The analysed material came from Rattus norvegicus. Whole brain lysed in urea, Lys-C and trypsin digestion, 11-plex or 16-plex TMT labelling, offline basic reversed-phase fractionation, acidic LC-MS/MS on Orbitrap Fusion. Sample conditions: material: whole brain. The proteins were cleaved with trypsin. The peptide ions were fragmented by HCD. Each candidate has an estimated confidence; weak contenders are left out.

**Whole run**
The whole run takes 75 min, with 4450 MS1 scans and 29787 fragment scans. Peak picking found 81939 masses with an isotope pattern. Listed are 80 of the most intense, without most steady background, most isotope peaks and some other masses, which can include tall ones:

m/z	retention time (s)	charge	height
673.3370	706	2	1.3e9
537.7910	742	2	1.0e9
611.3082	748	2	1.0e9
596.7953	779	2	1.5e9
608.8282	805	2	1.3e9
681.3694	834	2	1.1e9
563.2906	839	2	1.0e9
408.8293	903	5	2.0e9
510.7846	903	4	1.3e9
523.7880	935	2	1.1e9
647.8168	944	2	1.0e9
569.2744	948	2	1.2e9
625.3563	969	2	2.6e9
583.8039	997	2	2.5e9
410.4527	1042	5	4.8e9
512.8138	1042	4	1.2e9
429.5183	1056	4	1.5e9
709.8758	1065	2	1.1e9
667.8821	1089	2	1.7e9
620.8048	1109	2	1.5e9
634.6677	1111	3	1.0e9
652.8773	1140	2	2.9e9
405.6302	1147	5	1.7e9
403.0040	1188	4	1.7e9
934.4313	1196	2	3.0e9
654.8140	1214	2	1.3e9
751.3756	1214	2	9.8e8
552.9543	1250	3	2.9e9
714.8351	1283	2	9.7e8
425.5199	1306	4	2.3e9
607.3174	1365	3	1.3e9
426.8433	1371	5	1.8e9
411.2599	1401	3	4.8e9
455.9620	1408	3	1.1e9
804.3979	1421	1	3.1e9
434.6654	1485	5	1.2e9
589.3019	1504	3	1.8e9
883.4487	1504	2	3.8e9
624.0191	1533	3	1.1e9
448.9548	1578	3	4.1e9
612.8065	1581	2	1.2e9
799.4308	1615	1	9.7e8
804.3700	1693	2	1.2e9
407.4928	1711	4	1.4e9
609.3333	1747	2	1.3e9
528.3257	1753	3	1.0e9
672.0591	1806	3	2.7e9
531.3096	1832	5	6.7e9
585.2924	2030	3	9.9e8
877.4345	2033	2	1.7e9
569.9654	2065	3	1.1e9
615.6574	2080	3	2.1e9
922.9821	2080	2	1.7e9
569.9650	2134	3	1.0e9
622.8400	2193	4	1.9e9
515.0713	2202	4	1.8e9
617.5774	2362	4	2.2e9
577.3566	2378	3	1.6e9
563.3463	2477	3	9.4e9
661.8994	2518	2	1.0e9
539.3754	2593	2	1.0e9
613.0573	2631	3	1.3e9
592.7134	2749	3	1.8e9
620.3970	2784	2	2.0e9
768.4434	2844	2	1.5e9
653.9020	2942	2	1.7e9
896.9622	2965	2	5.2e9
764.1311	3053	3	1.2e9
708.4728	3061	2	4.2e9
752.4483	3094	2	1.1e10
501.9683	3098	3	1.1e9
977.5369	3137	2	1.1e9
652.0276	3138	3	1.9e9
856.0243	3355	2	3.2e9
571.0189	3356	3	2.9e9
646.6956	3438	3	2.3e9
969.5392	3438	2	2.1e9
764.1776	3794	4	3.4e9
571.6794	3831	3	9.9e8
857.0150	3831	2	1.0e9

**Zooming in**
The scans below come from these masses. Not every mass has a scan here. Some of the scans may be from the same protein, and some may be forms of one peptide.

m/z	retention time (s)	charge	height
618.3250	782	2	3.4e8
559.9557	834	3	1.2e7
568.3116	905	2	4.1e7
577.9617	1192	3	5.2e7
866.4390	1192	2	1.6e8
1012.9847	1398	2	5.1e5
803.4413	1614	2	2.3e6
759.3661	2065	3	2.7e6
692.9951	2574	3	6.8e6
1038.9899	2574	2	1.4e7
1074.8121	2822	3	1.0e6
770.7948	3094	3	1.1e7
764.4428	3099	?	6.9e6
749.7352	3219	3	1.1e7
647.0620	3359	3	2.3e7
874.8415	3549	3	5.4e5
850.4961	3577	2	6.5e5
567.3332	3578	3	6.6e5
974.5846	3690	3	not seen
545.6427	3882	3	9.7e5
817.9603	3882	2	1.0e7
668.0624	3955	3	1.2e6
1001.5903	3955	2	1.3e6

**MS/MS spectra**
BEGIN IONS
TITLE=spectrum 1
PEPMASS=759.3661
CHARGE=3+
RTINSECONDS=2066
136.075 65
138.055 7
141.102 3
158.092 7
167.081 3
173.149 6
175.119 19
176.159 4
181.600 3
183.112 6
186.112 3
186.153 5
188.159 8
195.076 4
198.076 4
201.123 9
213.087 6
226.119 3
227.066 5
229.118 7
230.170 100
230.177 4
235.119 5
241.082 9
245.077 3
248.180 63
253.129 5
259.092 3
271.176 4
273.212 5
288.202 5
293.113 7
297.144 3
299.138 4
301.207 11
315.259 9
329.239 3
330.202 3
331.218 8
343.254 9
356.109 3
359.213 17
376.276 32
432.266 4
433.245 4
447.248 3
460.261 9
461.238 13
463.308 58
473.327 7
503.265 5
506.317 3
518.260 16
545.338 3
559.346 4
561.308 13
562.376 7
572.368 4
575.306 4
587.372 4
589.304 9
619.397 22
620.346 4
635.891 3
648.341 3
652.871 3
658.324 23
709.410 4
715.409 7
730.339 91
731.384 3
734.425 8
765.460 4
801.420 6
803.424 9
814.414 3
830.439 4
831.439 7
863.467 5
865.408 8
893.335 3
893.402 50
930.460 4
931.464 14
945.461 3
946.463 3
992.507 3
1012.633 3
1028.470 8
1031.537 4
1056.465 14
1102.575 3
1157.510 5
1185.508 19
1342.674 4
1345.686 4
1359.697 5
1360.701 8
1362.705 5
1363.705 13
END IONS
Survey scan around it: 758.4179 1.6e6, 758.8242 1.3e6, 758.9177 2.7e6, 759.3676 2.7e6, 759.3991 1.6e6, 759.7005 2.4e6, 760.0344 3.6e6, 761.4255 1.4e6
Labelled peaks: 376.276 -> y1 +K(tmt); 463.308 -> y2 +S; 562.376 -> y3 +V; 619.397 -> y4 +G; 734.425 -> y5 +D; 863.467 -> y6 +E; 992.507 -> y7 +E; 301.207 -> b1 +(tmt)-A; 461.238 -> b2 +C(cam); 518.260 -> b3 +G; 730.339 -> b5 +PD; 893.402 -> b6 +Y; 1056.465 -> b7 +Y; 1185.508 -> b8 +E; 273.212 -> a1; 433.245 -> a2; 865.408 -> a6; 1028.470 -> a7; 1157.510 -> a8; 201.123 -> EV-CO internal; 213.087 -> PD internal; 227.066 -> ED-H2O internal; 229.118 -> EV internal; 241.082 -> EE-H2O internal; 245.077 -> ED internal; 259.092 -> EE internal; 293.113 -> YE internal; 136.075 -> imm(Y); 230.170 -> cleaved tag
Interpretation: (tmt)-AC(cam)GPDYYEVEEDGVSK(tmt) (prob. 99%)
Protein: Receptor protein-tyrosine kinase (Egfr, A0ABK0LZB0)

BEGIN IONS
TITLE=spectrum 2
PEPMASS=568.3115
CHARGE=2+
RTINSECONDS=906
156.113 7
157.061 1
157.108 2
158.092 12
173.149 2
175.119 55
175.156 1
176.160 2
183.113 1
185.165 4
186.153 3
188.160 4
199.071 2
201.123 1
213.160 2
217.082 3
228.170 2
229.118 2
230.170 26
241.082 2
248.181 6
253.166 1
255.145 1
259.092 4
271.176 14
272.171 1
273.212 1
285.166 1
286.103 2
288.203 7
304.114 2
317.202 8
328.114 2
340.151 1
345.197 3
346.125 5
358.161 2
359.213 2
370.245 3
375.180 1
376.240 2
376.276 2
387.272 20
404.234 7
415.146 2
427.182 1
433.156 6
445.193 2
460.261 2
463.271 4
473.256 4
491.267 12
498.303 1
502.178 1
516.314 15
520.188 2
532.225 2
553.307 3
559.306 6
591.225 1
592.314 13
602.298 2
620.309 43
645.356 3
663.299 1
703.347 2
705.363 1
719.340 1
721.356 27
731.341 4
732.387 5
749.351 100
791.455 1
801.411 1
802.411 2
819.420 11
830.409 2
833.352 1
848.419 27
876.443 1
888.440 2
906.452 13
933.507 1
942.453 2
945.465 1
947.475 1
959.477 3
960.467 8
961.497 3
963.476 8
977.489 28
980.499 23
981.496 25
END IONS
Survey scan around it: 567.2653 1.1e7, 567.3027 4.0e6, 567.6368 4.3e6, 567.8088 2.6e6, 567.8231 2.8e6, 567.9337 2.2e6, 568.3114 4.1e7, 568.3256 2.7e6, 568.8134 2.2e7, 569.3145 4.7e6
Labelled peaks: 175.119 -> y1 +R; 288.203 -> y2 +L; 387.272 -> y3 +V; 516.314 -> y4 +E; 645.356 -> y5 +E; 732.387 -> y6 +S; 819.420 -> y7 +S; 317.202 -> b1 +(tmt)-S; 404.234 -> b2 +S; 491.267 -> b3 +S; 620.309 -> b4 +E; 749.351 -> b5 +E; 848.419 -> b6 +V; 961.497 -> b7 +L; 157.108 -> y1-H2O; 158.092 -> y1-NH3; 271.176 -> y2-NH3; 370.245 -> y3-NH3; 498.303 -> y4-H2O; 801.411 -> y7-H2O; 473.256 -> b3-H2O; 602.298 -> b4-H2O; 731.341 -> b5-H2O; 830.409 -> b6-H2O; 376.240 -> a2; 463.271 -> a3; 592.314 -> a4; 721.356 -> a5; 933.507 -> a7; 559.306 -> precursor-H2O^2; 185.165 -> VL-CO internal; 199.071 -> SE-H2O internal; 201.123 -> EV-CO internal; 213.160 -> VL internal; 217.082 -> SE internal; 229.118 -> EV internal; 241.082 -> EE-H2O internal; 259.092 -> EE internal; 286.103 -> SSE-H2O internal; 304.114 -> SSE internal; 328.114 -> SEE-H2O internal; 340.151 -> EEV-H2O internal; 346.125 -> SEE internal; 358.161 -> EEV internal; 433.156 -> SSEE internal; 445.193 -> SEEV internal; 230.170 -> cleaved tag
Interpretation: (tmt)-SSSEEVLR (prob. 99%)
Protein: Disheveled-associated activator of morphogenesis 1 (Daam1, A0A8I6GM04)

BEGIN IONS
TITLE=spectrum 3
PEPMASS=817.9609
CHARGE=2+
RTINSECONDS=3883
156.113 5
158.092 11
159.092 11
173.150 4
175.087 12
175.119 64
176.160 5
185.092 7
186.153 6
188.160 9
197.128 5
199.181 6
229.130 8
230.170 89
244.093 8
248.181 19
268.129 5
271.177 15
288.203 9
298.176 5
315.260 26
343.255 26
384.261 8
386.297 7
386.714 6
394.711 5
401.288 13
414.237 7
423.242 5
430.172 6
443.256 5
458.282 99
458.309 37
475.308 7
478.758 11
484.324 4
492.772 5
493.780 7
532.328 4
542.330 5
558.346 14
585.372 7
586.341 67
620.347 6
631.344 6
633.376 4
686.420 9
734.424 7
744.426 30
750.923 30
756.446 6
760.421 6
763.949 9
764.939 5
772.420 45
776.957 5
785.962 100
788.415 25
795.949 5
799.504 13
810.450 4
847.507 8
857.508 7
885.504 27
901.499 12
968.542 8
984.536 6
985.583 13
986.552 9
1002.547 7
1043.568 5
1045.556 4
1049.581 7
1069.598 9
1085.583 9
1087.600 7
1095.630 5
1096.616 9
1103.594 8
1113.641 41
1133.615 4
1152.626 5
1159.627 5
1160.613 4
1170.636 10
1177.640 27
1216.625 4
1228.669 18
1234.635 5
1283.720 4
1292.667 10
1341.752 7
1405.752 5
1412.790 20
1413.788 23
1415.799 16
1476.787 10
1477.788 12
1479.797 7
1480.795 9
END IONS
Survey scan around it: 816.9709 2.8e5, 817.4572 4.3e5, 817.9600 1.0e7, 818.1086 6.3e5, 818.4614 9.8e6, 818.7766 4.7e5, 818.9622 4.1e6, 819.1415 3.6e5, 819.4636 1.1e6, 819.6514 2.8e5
Labelled peaks: 175.119 -> y1 +R; 288.203 -> y2 +L; 401.288 -> y3 +L; 532.328 -> y4 +M; 633.376 -> y5 +T; 734.424 -> y6 +T; 847.507 -> y7 +L; 1049.581 -> y8 +W(ox); 1177.640 -> y9 +Q; 1292.667 -> y10 +D; 343.255 -> b1 +(tmt)-L; 458.282 -> b2 +D; 586.341 -> b3 +Q; 788.415 -> b4 +W(ox); 901.499 -> b5 +L; 1002.547 -> b6 +T; 1103.594 -> b7 +T; 1234.635 -> b8 +M; 158.092 -> y1-NH3; 271.177 -> y2-NH3; 384.261 -> y3-NH3; 1159.627 -> y9-H2O; 1160.613 -> y9-NH3; 984.536 -> b6-H2O; 1085.583 -> b7-H2O; 1216.625 -> b8-H2O; 315.260 -> a1; 558.346 -> a3; 760.421 -> a4; 159.092 -> imm(W); 230.170 -> cleaved tag
Interpretation: (tmt)-LDQW(ox)LTTMLLR (prob. 95%)
Protein: Alpha-soluble NSF attachment protein (Napa, P54921) (or a close relative)

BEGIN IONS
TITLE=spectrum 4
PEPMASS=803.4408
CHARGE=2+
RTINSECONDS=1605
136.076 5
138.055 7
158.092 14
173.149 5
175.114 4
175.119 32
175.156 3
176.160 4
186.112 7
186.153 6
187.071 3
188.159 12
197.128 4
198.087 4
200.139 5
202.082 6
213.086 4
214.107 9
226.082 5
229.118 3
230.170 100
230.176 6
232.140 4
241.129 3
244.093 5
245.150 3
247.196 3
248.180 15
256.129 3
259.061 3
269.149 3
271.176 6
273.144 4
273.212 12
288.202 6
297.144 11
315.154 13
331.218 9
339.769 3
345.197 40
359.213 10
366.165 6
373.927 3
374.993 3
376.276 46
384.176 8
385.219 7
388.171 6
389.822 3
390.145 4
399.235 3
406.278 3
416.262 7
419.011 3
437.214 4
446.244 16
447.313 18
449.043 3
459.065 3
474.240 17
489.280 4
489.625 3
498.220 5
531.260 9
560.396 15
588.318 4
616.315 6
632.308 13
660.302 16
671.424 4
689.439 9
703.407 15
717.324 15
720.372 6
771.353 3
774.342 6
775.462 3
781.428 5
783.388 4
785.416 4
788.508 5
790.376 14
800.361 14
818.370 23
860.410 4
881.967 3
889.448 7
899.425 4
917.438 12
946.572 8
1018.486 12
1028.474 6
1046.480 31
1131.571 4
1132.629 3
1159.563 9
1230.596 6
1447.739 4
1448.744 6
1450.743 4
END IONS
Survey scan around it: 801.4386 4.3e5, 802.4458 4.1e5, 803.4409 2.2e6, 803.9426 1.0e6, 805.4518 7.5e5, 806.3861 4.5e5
Labelled peaks: 376.276 -> y1 +K(tmt); 447.313 -> y2 +A; 560.396 -> y3 +L; 689.439 -> y4 +E; 788.508 -> y5 +V; 946.572 -> y7 +GT; 1132.629 -> y9 +GE; 345.197 -> b1 +(tmt)-D; 474.240 -> b2 +E; 531.260 -> b3 +G; 660.302 -> b4 +E; 717.324 -> b5 +G; 818.370 -> b6 +T; 917.438 -> b7 +V; 1046.480 -> b8 +E; 1159.563 -> b9 +L; 1230.596 -> b10 +A; 671.424 -> y4-H2O; 800.361 -> b6-H2O; 899.425 -> b7-H2O; 1028.474 -> b8-H2O; 446.244 -> a2; 632.308 -> a4; 790.376 -> a6; 889.448 -> a7; 1018.486 -> a8; 1131.571 -> a9; 226.082 -> GEG-H2O internal; 244.093 -> GEG internal; 230.170 -> cleaved tag
Interpretation: (tmt)-DEGEGTVELAK(tmt) (prob. 99%)
Protein: Rho GTPase activating protein 22 (Arhgap22, A0A8I6APD0)

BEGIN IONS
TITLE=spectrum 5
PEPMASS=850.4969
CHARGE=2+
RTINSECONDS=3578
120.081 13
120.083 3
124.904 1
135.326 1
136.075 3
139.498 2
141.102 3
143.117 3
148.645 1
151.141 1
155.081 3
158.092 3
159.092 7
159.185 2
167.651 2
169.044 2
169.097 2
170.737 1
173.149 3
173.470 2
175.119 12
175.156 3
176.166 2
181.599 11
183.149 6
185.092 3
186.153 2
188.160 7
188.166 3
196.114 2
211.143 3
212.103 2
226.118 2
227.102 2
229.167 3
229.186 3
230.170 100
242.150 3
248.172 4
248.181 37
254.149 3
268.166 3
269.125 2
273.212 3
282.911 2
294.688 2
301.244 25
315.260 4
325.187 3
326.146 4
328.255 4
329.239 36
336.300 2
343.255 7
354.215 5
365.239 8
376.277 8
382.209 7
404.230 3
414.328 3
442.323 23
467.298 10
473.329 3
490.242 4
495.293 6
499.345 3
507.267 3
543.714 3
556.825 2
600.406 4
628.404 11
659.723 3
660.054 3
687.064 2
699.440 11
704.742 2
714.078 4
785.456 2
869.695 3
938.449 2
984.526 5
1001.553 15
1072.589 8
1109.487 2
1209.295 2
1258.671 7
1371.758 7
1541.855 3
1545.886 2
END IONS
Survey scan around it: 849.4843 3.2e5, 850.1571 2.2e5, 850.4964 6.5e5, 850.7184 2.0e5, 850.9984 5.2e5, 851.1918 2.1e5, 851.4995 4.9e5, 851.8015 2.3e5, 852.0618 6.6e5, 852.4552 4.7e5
Labelled peaks: 175.119 -> y1 +R; 507.267 -> y4 +FGQ; 1001.553 -> y10; 1072.589 -> y11 +A; 1258.671 -> y12 +W; 1371.758 -> y13 +I; 329.239 -> b1 +(tmt)-V; 442.323 -> b2 +I; 628.404 -> b3 +W; 699.440 -> b4 +A; 158.092 -> y1-NH3; 490.242 -> y4-NH3; 984.526 -> y10-NH3; 301.244 -> a1; 414.328 -> a2; 600.406 -> a3; 268.166 -> PLG internal; 325.187 -> PLGG internal; 382.209 -> PLGGG internal; 495.293 -> PLGGGI internal; 120.081 -> imm(F); 159.092 -> imm(W); 230.170 -> cleaved tag
Interpretation: (tmt)-VIWAPLGGGIFGQR (prob. 90%)
Protein: Rho GTPase activating protein 22 (Arhgap22, A0A8I6APD0)

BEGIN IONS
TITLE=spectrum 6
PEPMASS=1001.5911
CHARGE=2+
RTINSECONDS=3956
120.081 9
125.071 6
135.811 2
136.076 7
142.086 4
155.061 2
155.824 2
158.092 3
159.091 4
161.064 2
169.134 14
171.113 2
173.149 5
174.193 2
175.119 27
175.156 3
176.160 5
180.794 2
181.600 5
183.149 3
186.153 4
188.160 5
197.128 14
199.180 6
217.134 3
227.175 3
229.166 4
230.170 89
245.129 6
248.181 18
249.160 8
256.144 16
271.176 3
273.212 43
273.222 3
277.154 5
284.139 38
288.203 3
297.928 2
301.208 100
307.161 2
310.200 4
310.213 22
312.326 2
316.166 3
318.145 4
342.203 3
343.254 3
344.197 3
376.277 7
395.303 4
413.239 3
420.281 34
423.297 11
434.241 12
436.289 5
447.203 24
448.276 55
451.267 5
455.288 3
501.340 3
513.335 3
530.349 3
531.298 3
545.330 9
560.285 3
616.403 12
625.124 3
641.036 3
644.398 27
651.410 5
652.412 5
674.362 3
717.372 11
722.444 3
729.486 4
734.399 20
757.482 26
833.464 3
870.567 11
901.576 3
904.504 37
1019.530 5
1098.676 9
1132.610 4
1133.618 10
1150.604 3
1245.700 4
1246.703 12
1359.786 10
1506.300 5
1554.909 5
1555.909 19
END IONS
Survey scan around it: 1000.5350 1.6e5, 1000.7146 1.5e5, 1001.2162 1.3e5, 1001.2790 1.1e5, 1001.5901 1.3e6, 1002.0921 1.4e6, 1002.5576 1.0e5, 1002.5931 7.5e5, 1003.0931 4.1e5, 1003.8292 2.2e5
Labelled peaks: 175.119 -> y1 +R; 288.203 -> y2 +L; 451.267 -> y3 +Y; 734.399 -> y5 +PW; 833.464 -> y6 +V; 904.504 -> y7 +A; 1019.530 -> y8 +D; 1132.610 -> y9 +L; 1245.700 -> y10 +L; 1554.909 -> y13 +PVL; 301.208 -> b1 +(tmt)-A; 448.276 -> b2 +F; 545.330 -> b3 +P; 644.398 -> b4 +V; 757.482 -> b5 +L; 870.567 -> b6 +L; 1098.676 -> b8 +LD; 158.092 -> y1-NH3; 271.176 -> y2-NH3; 434.241 -> y3-NH3; 717.372 -> y5-NH3; 273.212 -> a1; 420.281 -> a2; 616.403 -> a4; 729.486 -> a5; 169.134 -> PV-CO internal; 171.113 -> AV internal; 197.128 -> PV internal; 199.180 -> LL-CO internal; 217.134 -> FP-CO internal; 227.175 -> LL internal; 245.129 -> FP internal; 249.160 -> YL-CO internal; 256.144 -> PW-CO internal; 277.154 -> YL internal; 284.139 -> PW internal; 310.213 -> PVL internal; 342.203 -> LLD internal; 344.197 -> FPV internal; 413.239 -> LLDA internal; 423.297 -> PVLL internal; 447.203 -> PWY internal; 455.288 -> LLLD internal; 560.285 -> PWYL internal; 651.410 -> PVLLLD internal; 120.081 -> imm(F); 136.076 -> imm(Y); 159.091 -> imm(W); 230.170 -> cleaved tag
Interpretation: (tmt)-AFPVLLLDAVPWYLR (prob. 99%)
Protein: Phosphatidylinositol glycan anchor biosynthesis, class T (Pigt, A0A8I6GIH3)

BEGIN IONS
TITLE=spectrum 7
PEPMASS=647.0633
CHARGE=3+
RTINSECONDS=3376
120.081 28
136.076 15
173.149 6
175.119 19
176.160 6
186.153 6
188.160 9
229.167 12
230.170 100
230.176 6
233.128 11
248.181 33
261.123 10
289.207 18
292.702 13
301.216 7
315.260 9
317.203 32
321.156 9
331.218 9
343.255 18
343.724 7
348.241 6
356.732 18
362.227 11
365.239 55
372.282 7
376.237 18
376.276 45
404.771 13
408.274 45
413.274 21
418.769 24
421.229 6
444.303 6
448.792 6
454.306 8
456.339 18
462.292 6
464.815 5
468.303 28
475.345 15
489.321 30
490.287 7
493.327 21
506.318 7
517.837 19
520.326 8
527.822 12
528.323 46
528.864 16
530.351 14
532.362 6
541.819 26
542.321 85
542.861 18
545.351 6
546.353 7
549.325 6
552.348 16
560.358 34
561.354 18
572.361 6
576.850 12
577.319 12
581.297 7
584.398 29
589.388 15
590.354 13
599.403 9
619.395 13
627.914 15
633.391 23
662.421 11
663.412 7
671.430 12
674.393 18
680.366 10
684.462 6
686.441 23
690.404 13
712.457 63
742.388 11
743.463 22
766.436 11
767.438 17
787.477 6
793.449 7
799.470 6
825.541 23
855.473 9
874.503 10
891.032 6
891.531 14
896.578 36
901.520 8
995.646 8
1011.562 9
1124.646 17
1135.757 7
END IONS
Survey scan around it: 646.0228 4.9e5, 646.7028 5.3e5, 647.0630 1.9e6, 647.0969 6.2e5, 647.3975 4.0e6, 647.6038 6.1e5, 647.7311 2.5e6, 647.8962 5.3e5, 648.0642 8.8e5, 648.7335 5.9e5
Labelled peaks: 175.119 -> y1 +R; 742.388 -> y6; 855.473 -> y7 +L; 1011.562 -> y9 +GV; 1124.646 -> y10 +L; 343.255 -> b1 +(tmt)-L; 408.274 -> b3^2 +K(tmt)D; 464.815 -> b4^2 +L; 493.327 -> b5^2 +G; 542.861 -> b6^2 +V; 599.403 -> b7^2 +L; 627.914 -> b8^2 +G; 671.430 -> b9^2 +S; 321.156 -> y2-NH3; 619.395 -> b8-NH3^2; 662.421 -> b9-H2O^2; 315.260 -> a1; 120.081 -> imm(F); 136.076 -> imm(Y); 230.170 -> cleaved tag
Interpretation: (tmt)-LK(tmt)DLGVLGSFIYR (prob. 99%)
Protein: Vacuolar protein sorting-associated protein 33A (Vps33a, Q63615)

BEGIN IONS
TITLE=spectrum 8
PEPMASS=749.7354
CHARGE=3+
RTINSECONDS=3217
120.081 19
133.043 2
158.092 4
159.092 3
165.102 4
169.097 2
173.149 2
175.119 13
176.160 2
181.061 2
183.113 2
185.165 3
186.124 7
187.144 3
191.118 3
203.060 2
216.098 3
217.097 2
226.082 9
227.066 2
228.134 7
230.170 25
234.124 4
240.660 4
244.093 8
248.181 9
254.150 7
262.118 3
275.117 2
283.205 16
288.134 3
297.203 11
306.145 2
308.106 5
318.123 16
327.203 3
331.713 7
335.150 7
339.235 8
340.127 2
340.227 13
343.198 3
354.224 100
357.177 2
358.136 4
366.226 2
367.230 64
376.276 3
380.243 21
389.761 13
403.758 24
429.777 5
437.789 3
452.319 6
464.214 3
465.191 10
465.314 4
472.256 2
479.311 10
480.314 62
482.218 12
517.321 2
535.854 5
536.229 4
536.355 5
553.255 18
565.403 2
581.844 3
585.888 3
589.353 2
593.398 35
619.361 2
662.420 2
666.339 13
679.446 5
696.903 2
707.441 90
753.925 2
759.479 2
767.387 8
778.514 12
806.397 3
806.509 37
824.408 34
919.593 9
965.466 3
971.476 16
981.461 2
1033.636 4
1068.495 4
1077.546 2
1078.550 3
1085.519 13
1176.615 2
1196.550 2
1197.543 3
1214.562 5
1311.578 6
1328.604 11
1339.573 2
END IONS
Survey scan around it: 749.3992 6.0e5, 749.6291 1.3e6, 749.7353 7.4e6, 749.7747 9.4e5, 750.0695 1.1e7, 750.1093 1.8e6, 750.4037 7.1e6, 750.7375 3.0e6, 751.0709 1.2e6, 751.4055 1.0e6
Labelled peaks: 175.119 -> y1 +R; 335.150 -> y2 +C(cam); 482.218 -> y3 +F; 553.255 -> y4 +A; 666.339 -> y5 +L; 767.387 -> y6 +T; 824.408 -> y7 +G; 971.476 -> y8 +F; 1085.519 -> y9 +N; 1214.562 -> y10 +E; 1328.604 -> y11 +N; 367.230 -> b1 +(tmt)-H; 480.314 -> b2 +L; 240.660 -> b2^2; 593.398 -> b3 +L; 297.203 -> b3^2; 707.441 -> b4 +N; 354.224 -> b4^2; 806.509 -> b5 +V; 403.758 -> b5^2; 919.593 -> b6 +I; 1033.636 -> b7 +N; 517.321 -> b7^2; 581.844 -> b8^2 +E; 158.092 -> y1-NH3; 318.123 -> y2-NH3; 465.191 -> y3-NH3; 536.229 -> y4-NH3; 806.397 -> y7-H2O; 1068.495 -> y9-NH3; 1196.550 -> y10-H2O; 1197.543 -> y10-NH3; 1311.578 -> y11-NH3; 339.235 -> a1; 452.319 -> a2; 565.403 -> a3; 679.446 -> a4; 778.514 -> a5; 216.098 -> NE-CO internal; 226.082 -> NE-H2O internal; 228.134 -> LN internal; 234.124 -> NF-CO internal; 244.093 -> NE internal; 262.118 -> NF internal; 288.134 -> FGT-H2O internal; 306.145 -> FGT internal; 308.106 -> FC(cam) internal; 327.203 -> LNV internal; 340.127 -> NEN-H2O internal; 343.198 -> GTLA internal; 357.177 -> INE internal; 358.136 -> NEN internal; 120.081 -> imm(F); 133.043 -> imm(C(cam)); 230.170 -> cleaved tag
Interpretation: (tmt)-HLLNVINENFGTLAFC(cam)R (prob. 99%)
Protein: Methionine aminopeptidase 2 (Metap2, P38062)

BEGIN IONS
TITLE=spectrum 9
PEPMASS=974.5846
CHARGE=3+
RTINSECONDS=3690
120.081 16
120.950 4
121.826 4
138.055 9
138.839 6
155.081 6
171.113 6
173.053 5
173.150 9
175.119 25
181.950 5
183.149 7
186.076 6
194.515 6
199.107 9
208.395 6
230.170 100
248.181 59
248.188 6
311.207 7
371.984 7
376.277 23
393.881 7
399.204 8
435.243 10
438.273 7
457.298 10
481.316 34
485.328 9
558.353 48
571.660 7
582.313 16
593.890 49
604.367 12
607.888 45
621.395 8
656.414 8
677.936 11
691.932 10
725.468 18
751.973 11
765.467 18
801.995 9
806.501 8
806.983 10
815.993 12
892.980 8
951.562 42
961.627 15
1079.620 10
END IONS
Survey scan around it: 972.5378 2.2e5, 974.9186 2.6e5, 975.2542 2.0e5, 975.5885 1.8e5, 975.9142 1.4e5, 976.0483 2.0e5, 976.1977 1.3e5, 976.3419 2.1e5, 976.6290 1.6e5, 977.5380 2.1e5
Labelled peaks: 175.119 -> y1 +R; 725.468 -> y7; 951.562 -> y9 +PE; 1079.620 -> y10 +Q; 457.298 -> b3 +(tmt)-GGI; 604.367 -> b4 +F; 961.627 -> b5 +K(tmt); 481.316 -> b5^2; 558.353 -> b7^2 +PG; 607.888 -> b8^2 +V; 656.414 -> b9^2 +P; 691.932 -> b10^2 +A; 765.467 -> b11^2 +F; 815.993 -> b12^2 +T; 806.983 -> b12-H2O^2; 155.081 -> PG internal; 171.113 -> GI internal; 438.273 -> VLQP internal; 120.081 -> imm(F); 230.170 -> cleaved tag
Interpretation: (tmt)-GGIFK(tmt)PGVPAFTVLQPEGPLAVLR (prob. 99%)
Protein: tetrahydrofolate synthase (Fpgs, A0ABK0LTV5)

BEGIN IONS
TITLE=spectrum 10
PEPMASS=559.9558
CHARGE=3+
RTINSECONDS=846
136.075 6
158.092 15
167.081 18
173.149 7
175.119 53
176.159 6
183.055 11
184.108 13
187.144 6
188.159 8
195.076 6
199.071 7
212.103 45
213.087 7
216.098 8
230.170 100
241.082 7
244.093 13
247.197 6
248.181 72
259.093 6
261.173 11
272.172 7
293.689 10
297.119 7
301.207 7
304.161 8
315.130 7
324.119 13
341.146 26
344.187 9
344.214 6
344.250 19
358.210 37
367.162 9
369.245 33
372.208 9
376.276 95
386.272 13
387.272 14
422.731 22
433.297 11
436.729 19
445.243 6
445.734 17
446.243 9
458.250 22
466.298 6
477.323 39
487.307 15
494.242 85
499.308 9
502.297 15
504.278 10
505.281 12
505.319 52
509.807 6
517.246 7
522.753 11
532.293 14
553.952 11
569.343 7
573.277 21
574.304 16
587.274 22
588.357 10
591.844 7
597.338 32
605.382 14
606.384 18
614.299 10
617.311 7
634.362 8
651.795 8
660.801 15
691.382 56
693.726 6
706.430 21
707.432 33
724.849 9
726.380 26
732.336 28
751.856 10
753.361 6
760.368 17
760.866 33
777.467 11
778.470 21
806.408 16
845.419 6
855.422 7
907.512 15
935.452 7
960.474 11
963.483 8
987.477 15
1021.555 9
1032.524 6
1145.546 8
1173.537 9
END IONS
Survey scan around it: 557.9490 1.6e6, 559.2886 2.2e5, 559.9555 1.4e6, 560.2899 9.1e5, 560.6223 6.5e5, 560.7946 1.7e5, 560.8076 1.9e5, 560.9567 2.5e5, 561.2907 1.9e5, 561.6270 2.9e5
Labelled peaks: 376.276 -> y1 +K(tmt); 505.319 -> y2 +E; 634.362 -> y3 +E; 691.382 -> y4 +G; 806.408 -> y5 +D; 935.452 -> y6 +E; 386.272 -> b1 +(tmt)-R; 372.208 -> b4^2 +PME; 436.729 -> b5^2 +E; 987.477 -> b6 +D; 494.242 -> b6^2; 522.753 -> b7^2 +G; 1173.537 -> b8 +E; 587.274 -> b8^2; 651.795 -> b9^2 +E; 487.307 -> y2-H2O; 466.298 -> b2-NH3; 597.338 -> b3-NH3; 726.380 -> b4-NH3; 855.422 -> b5-NH3; 1145.546 -> a8; 553.952 -> precursor-H2O^3; 230.170 -> cleaved tag
Interpretation: (tmt)-RPMEEDGEEK(tmt) (prob. 99%)
Protein: Interleukin enhancer-binding factor 3 (Ilf3, Q9JIL3)

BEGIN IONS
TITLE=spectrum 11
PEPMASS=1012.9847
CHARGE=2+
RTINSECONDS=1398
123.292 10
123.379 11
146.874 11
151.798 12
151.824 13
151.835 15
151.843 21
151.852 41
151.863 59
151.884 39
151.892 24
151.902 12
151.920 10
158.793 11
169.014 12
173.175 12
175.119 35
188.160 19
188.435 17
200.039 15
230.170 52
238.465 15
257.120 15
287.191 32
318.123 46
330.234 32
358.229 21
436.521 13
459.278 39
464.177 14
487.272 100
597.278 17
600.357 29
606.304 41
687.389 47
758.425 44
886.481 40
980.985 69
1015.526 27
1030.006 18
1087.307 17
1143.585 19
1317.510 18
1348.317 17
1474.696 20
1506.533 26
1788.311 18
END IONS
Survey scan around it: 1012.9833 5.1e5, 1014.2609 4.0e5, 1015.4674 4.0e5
Labelled peaks: 175.119 -> y1 +R; 606.304 -> y5; 287.191 -> b1 +(tmt)-G; 358.229 -> b2 +A; 487.272 -> b3 +E; 600.357 -> b4 +L; 687.389 -> b5 +S; 758.425 -> b6 +A; 886.481 -> b7 +Q; 1015.526 -> b8 +E; 1143.585 -> b9 +Q; 318.123 -> y2-NH3; 1474.696 -> y13-CH4SO; 330.234 -> a2; 459.278 -> a3; 980.985 -> precursor-CH4SO^2; 230.170 -> cleaved tag
Interpretation: (tmt)-GAELSAQEQM(ox)EGTLC(cam)R (prob. 99%)
Protein: Spectrin beta chain, non-erythrocytic 2 (Sptbn2, Q9QWN8)

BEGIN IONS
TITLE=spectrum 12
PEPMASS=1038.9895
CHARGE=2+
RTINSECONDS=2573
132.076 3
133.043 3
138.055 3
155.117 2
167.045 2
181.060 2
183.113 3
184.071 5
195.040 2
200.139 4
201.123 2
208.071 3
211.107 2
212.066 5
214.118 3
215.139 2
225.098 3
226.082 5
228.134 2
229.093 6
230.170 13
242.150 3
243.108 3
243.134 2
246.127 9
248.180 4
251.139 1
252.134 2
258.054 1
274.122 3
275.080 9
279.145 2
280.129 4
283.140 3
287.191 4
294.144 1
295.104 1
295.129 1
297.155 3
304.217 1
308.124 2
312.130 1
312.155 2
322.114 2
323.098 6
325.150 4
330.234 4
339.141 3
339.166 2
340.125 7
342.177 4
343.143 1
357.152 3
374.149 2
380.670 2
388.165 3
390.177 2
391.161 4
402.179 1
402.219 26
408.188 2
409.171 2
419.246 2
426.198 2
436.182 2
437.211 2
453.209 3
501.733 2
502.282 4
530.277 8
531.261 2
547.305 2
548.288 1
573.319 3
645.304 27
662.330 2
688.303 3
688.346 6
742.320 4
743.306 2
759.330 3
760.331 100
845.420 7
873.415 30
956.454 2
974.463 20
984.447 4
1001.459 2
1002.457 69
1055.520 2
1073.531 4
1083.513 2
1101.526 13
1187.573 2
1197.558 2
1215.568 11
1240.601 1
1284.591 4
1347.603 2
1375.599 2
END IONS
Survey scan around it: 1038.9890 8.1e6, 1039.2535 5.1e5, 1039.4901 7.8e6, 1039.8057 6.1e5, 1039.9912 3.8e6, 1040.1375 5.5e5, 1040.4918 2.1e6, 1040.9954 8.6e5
Labelled peaks: 287.191 -> b1 +(tmt)-G; 402.219 -> b2 +D; 530.277 -> b3 +Q; 645.304 -> b4 +D; 760.331 -> b5 +D; 873.415 -> b6 +L; 1002.457 -> b7 +E; 1101.526 -> b8 +V; 1215.568 -> b9 +N; 1375.599 -> b10 +C(cam); 215.139 -> y2-H2O; 742.320 -> b5-H2O; 743.306 -> b5-NH3; 984.447 -> b7-H2O; 1083.513 -> b8-H2O; 1197.558 -> b9-H2O; 502.282 -> a3; 845.420 -> a6; 974.463 -> a7; 1073.531 -> a8; 1187.573 -> a9; 1347.603 -> a10; 200.139 -> NL-CO internal; 214.118 -> VN internal; 228.134 -> NL internal; 229.093 -> NN internal; 242.150 -> LQ internal; 243.108 -> QN internal; 243.134 -> LE internal; 246.127 -> C(cam)L-CO internal; 274.122 -> C(cam)L internal; 275.080 -> NC(cam) internal; 342.177 -> NNL internal; 357.152 -> QNN internal; 374.149 -> VNC(cam) internal; 388.165 -> NC(cam)L internal; 402.179 -> C(cam)LQ internal; 133.043 -> imm(C(cam)); 230.170 -> cleaved tag
Interpretation: (tmt)-GDQDDLEVNC(cam)LQNNLT (prob. 99%)
Protein: Chondroitin sulfate proteoglycan 5 (Cspg5, Q9ERQ6)

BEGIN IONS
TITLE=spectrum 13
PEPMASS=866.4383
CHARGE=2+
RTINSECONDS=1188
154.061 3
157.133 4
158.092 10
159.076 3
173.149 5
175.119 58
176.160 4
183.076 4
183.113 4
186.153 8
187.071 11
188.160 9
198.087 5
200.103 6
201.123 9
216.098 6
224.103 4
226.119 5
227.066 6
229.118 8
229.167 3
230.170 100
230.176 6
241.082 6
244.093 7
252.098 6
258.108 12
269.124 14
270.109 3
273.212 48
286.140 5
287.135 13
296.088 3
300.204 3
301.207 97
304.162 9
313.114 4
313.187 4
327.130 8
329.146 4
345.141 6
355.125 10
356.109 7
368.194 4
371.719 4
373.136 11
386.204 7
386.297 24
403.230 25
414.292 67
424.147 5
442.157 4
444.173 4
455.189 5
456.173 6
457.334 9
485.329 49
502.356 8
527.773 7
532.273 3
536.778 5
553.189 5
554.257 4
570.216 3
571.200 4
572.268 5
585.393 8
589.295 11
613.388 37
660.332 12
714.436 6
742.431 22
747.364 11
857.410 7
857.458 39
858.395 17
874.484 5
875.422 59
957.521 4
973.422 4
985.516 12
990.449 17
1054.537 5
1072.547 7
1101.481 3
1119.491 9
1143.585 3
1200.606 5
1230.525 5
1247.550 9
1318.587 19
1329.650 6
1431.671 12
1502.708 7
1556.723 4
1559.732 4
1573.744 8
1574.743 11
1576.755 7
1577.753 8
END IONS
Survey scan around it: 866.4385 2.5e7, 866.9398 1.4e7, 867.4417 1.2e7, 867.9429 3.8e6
Labelled peaks: 175.119 -> y1 +R; 304.162 -> y2 +E; 403.230 -> y3 +V; 532.273 -> y4 +E; 589.295 -> y5 +G; 660.332 -> y6 +A; 747.364 -> y7 +S; 875.422 -> y8 +Q; 990.449 -> y9 +D; 1119.491 -> y10 +E; 1247.550 -> y11 +Q; 1318.587 -> y12 +A; 1431.671 -> y13 +L; 301.207 -> b1 +(tmt)-A; 414.292 -> b2 +L; 485.329 -> b3 +A; 613.388 -> b4 +Q; 742.431 -> b5 +E; 857.458 -> b6 +D; 985.516 -> b7 +Q; 1072.547 -> b8 +S; 1143.585 -> b9 +A; 1200.606 -> b10 +G; 1329.650 -> b11 +E; 158.092 -> y1-NH3; 287.135 -> y2-NH3; 386.204 -> y3-NH3; 572.268 -> y5-NH3; 857.410 -> y8-H2O; 858.395 -> y8-NH3; 973.422 -> y9-NH3; 1101.481 -> y10-H2O; 1230.525 -> y11-NH3; 1054.537 -> b8-H2O; 273.212 -> a1; 386.297 -> a2; 457.334 -> a3; 585.393 -> a4; 714.436 -> a5; 957.521 -> a7; 159.076 -> SA internal; 187.071 -> GE internal; 198.087 -> QS-H2O internal; 200.103 -> AQ internal; 201.123 -> EV-CO internal; 216.098 -> QS internal; 229.118 -> EV internal; 244.093 -> DQ internal; 258.108 -> QE internal; 286.140 -> GEV internal; 313.187 -> LAQ internal; 329.146 -> AQE internal; 345.141 -> SAGE internal; 355.125 -> QED-H2O internal; 373.136 -> QED internal; 444.173 -> AQED internal; 230.170 -> cleaved tag
Interpretation: (tmt)-ALAQEDQSAGEVER (prob. 99%)
Protein: Spectrin beta chain, non-erythrocytic 2 (Sptbn2, Q9QWN8)

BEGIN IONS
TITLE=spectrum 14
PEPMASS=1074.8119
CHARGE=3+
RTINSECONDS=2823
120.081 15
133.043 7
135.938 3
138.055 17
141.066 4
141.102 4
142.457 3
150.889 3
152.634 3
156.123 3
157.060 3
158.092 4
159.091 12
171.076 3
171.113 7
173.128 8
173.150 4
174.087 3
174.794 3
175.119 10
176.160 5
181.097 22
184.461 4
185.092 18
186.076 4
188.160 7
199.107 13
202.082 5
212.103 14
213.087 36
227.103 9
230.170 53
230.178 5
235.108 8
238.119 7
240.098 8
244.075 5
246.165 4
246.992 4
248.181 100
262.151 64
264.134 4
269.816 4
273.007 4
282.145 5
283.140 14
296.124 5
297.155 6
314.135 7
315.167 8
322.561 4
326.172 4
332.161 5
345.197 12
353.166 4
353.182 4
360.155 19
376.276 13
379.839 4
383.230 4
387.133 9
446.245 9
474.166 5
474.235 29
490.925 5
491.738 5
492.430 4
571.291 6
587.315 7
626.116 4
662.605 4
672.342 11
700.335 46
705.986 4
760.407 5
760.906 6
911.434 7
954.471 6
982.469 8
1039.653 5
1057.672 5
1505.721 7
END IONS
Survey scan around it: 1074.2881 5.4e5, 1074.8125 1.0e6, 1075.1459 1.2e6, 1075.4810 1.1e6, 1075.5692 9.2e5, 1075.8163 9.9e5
Labelled peaks: 175.119 -> y1 +R; 262.151 -> y2 +S; 587.315 -> y5 +IPD; 345.197 -> b1 +(tmt)-D; 474.235 -> b2 +E; 571.291 -> b3 +P; 700.335 -> b4 +E; 911.434 -> b6 +PN; 982.469 -> b7 +A; 158.092 -> y1-NH3; 360.155 -> y3-NH3; 446.245 -> a2; 672.342 -> a4; 954.471 -> a7; 283.140 -> PNA internal; 297.155 -> QVS-H2O internal; 315.167 -> QVS internal; 326.172 -> IPD internal; 387.133 -> PEC(cam) internal; 120.081 -> imm(F); 133.043 -> imm(C(cam)); 159.091 -> imm(W); 230.170 -> cleaved tag
Interpretation: (tmt)-DEPEPNAC(cam)EQVSWFPEC(cam)TTEIPDSR (prob. 90%)
Protein: Cap-specific mRNA (nucleoside-2'-O-)-methyltransferase 1 (Cmtr1, Q5U2Z5)

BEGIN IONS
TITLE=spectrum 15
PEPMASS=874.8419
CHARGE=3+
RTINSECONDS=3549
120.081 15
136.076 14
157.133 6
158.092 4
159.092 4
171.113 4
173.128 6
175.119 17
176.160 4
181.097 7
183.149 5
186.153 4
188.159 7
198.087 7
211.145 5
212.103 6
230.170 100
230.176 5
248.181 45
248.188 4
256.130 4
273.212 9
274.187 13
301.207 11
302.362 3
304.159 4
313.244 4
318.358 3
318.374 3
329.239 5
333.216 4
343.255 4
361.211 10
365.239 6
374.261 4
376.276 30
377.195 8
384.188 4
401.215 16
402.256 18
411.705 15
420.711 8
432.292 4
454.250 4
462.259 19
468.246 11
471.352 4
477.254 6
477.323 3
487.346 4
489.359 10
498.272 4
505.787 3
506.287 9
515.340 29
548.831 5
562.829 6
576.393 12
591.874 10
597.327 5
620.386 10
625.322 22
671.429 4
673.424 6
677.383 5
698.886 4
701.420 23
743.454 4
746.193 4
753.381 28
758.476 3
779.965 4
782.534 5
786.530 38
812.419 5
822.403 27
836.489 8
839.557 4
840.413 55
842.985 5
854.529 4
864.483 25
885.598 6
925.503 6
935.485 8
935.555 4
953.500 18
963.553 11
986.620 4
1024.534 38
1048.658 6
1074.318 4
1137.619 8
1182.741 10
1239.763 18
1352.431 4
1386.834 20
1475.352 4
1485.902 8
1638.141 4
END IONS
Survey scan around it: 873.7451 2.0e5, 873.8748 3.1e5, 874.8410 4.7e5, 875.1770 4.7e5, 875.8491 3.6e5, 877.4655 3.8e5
Labelled peaks: 175.119 -> y1 +R; 304.159 -> y2 +E; 401.215 -> y3 +P; 758.476 -> y4 +K(tmt); 1182.741 -> y8; 591.874 -> y8^2; 1239.763 -> y9 +G; 620.386 -> y9^2; 1386.834 -> y10 +F; 1485.902 -> y11 +V; 743.454 -> y11^2; 361.211 -> b1 +(tmt)-M; 462.259 -> b2 +T; 625.322 -> b3 +Y; 753.381 -> b4 +Q; 840.413 -> b5 +S; 953.500 -> b6 +I; 1024.534 -> b7 +A; 1137.619 -> b8 +I; 158.092 -> y1-NH3; 384.188 -> y3-NH3; 854.529 -> y5-NH3; 822.403 -> b5-H2O; 935.485 -> b6-H2O; 333.216 -> a1; 597.327 -> a3; 812.419 -> a5; 925.503 -> a6; 256.130 -> GPT internal; 782.534 -> PTLLK(tmt) internal; 120.081 -> imm(F); 136.076 -> imm(Y); 230.170 -> cleaved tag
Interpretation: (tmt)-MTYQSIAIVFGPTLLK(tmt)PER (prob. 99%)
Protein: Rho GTPase-activating protein 12 (Arhgap12, A0A8I6AN18)
Probably co-isolated: (tmt)-ATLWYVPLSLK(tmt), charge 2, m/z 875.04; its peaks: 376.276 -> y1; 402.256 -> b2; 489.359 -> y2; 515.340 -> b3; 576.393 -> y3; 701.420 -> b4; 786.530 -> y5; 864.483 -> b5; 885.598 -> y6; 963.553 -> b6; 1048.658 -> y7

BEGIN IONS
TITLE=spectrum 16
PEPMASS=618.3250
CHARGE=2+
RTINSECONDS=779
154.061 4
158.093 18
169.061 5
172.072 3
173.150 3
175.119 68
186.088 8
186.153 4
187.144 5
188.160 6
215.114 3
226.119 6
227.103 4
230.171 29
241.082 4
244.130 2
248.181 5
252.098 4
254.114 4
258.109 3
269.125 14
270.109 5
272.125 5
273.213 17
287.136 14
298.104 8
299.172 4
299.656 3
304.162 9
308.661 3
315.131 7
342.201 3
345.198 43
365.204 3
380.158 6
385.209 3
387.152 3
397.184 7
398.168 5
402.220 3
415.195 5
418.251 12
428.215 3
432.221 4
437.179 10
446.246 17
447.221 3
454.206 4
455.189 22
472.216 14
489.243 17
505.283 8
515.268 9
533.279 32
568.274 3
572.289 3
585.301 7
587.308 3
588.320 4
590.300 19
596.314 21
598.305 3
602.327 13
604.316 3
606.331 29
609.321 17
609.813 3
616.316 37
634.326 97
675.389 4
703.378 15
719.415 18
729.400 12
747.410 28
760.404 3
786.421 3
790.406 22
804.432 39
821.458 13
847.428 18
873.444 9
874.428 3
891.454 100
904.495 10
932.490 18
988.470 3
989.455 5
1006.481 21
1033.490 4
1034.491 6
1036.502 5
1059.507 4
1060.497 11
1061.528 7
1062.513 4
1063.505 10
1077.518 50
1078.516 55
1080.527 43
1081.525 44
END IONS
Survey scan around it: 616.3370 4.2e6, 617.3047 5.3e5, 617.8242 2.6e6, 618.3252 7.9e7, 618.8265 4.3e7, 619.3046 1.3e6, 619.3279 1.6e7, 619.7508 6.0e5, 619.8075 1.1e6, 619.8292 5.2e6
Labelled peaks: 175.119 -> y1 +R; 304.162 -> y2 +E; 432.221 -> y3 +Q; 489.243 -> y4 +G; 602.327 -> y5 +I; 703.378 -> y6 +T; 790.406 -> y7 +S; 891.454 -> y8 +T; 345.198 -> b1 +(tmt)-D; 446.246 -> b2 +T; 533.279 -> b3 +S; 634.326 -> b4 +T; 747.410 -> b5 +I; 804.432 -> b6 +G; 932.490 -> b7 +Q; 1061.528 -> b8 +E; 158.093 -> y1-NH3; 287.136 -> y2-NH3; 415.195 -> y3-NH3; 472.216 -> y4-NH3; 585.301 -> y5-NH3; 873.444 -> y8-H2O; 874.428 -> y8-NH3; 515.268 -> b3-H2O; 616.316 -> b4-H2O; 729.400 -> b5-H2O; 786.421 -> b6-H2O; 418.251 -> a2; 505.283 -> a3; 606.331 -> a4; 719.415 -> a5; 904.495 -> a7; 609.321 -> precursor-H2O^2; 609.813 -> precursor-NH3^2; 186.088 -> GQ internal; 258.109 -> QE internal; 299.172 -> IGQ internal; 315.131 -> GQE internal; 428.215 -> IGQE internal; 230.171 -> cleaved tag
Interpretation: (tmt)-DTSTIGQER (prob. 99%)
Protein: Spectrin beta chain, non-erythrocytic 2 (Sptbn2, Q9QWN8)

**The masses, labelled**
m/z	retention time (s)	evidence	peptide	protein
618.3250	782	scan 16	(tmt)-DTSTIGQER	Sptbn2
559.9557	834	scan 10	(tmt)-RPMEEDGEEK(tmt)	Ilf3
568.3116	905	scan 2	(tmt)-SSSEEVLR	Daam1
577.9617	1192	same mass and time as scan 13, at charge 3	(tmt)-ALAQEDQSAGEVER	Sptbn2
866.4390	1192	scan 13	(tmt)-ALAQEDQSAGEVER	Sptbn2
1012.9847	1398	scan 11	(tmt)-GAELSAQEQM(ox)EGTLC(cam)R	Sptbn2
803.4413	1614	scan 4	(tmt)-DEGEGTVELAK(tmt)	Arhgap22
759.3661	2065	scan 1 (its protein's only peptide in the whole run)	(tmt)-AC(cam)GPDYYEVEEDGVSK(tmt)	Egfr (rests on one peptide)
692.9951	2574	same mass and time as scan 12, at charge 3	(tmt)-GDQDDLEVNC(cam)LQNNLT	Cspg5
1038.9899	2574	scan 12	(tmt)-GDQDDLEVNC(cam)LQNNLT	Cspg5
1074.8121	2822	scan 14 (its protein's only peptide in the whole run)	(tmt)-DEPEPNAC(cam)EQVSWFPEC(cam)TTEIPDSR	Cmtr1 (rests on one peptide)
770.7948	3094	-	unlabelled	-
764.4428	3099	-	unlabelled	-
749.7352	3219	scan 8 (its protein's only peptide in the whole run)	(tmt)-HLLNVINENFGTLAFC(cam)R	Metap2 (rests on one peptide)
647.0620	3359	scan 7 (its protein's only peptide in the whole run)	(tmt)-LK(tmt)DLGVLGSFIYR	Vps33a (rests on one peptide)
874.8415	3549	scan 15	(tmt)-MTYQSIAIVFGPTLLK(tmt)PER	Arhgap12
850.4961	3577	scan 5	(tmt)-VIWAPLGGGIFGQR	Arhgap22
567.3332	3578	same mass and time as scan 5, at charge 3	(tmt)-VIWAPLGGGIFGQR	Arhgap22
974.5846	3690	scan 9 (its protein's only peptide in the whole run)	(tmt)-GGIFK(tmt)PGVPAFTVLQPEGPLAVLR	Fpgs (rests on one peptide)
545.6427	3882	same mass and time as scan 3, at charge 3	(tmt)-LDQW(ox)LTTMLLR	Napa (or a close relative)
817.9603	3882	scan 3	(tmt)-LDQW(ox)LTTMLLR	Napa (or a close relative)
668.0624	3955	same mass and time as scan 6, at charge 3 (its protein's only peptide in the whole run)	(tmt)-AFPVLLLDAVPWYLR	Pigt (rests on one peptide)
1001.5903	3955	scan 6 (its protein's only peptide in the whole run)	(tmt)-AFPVLLLDAVPWYLR	Pigt (rests on one peptide)

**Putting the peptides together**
- Scans 4 and 5: 2 peptides of Rho GTPase activating protein 22 (Arhgap22, A0A8I6APD0). These scans cover residues 149-162 and 267-277 of its 706 residues.
- Scans 11, 13 and 16: 3 peptides of Spectrin beta chain, non-erythrocytic 2 (Sptbn2, Q9QWN8). These scans cover residues 1448-1461, 1742-1750 and 2212-2227 of its 2388 residues.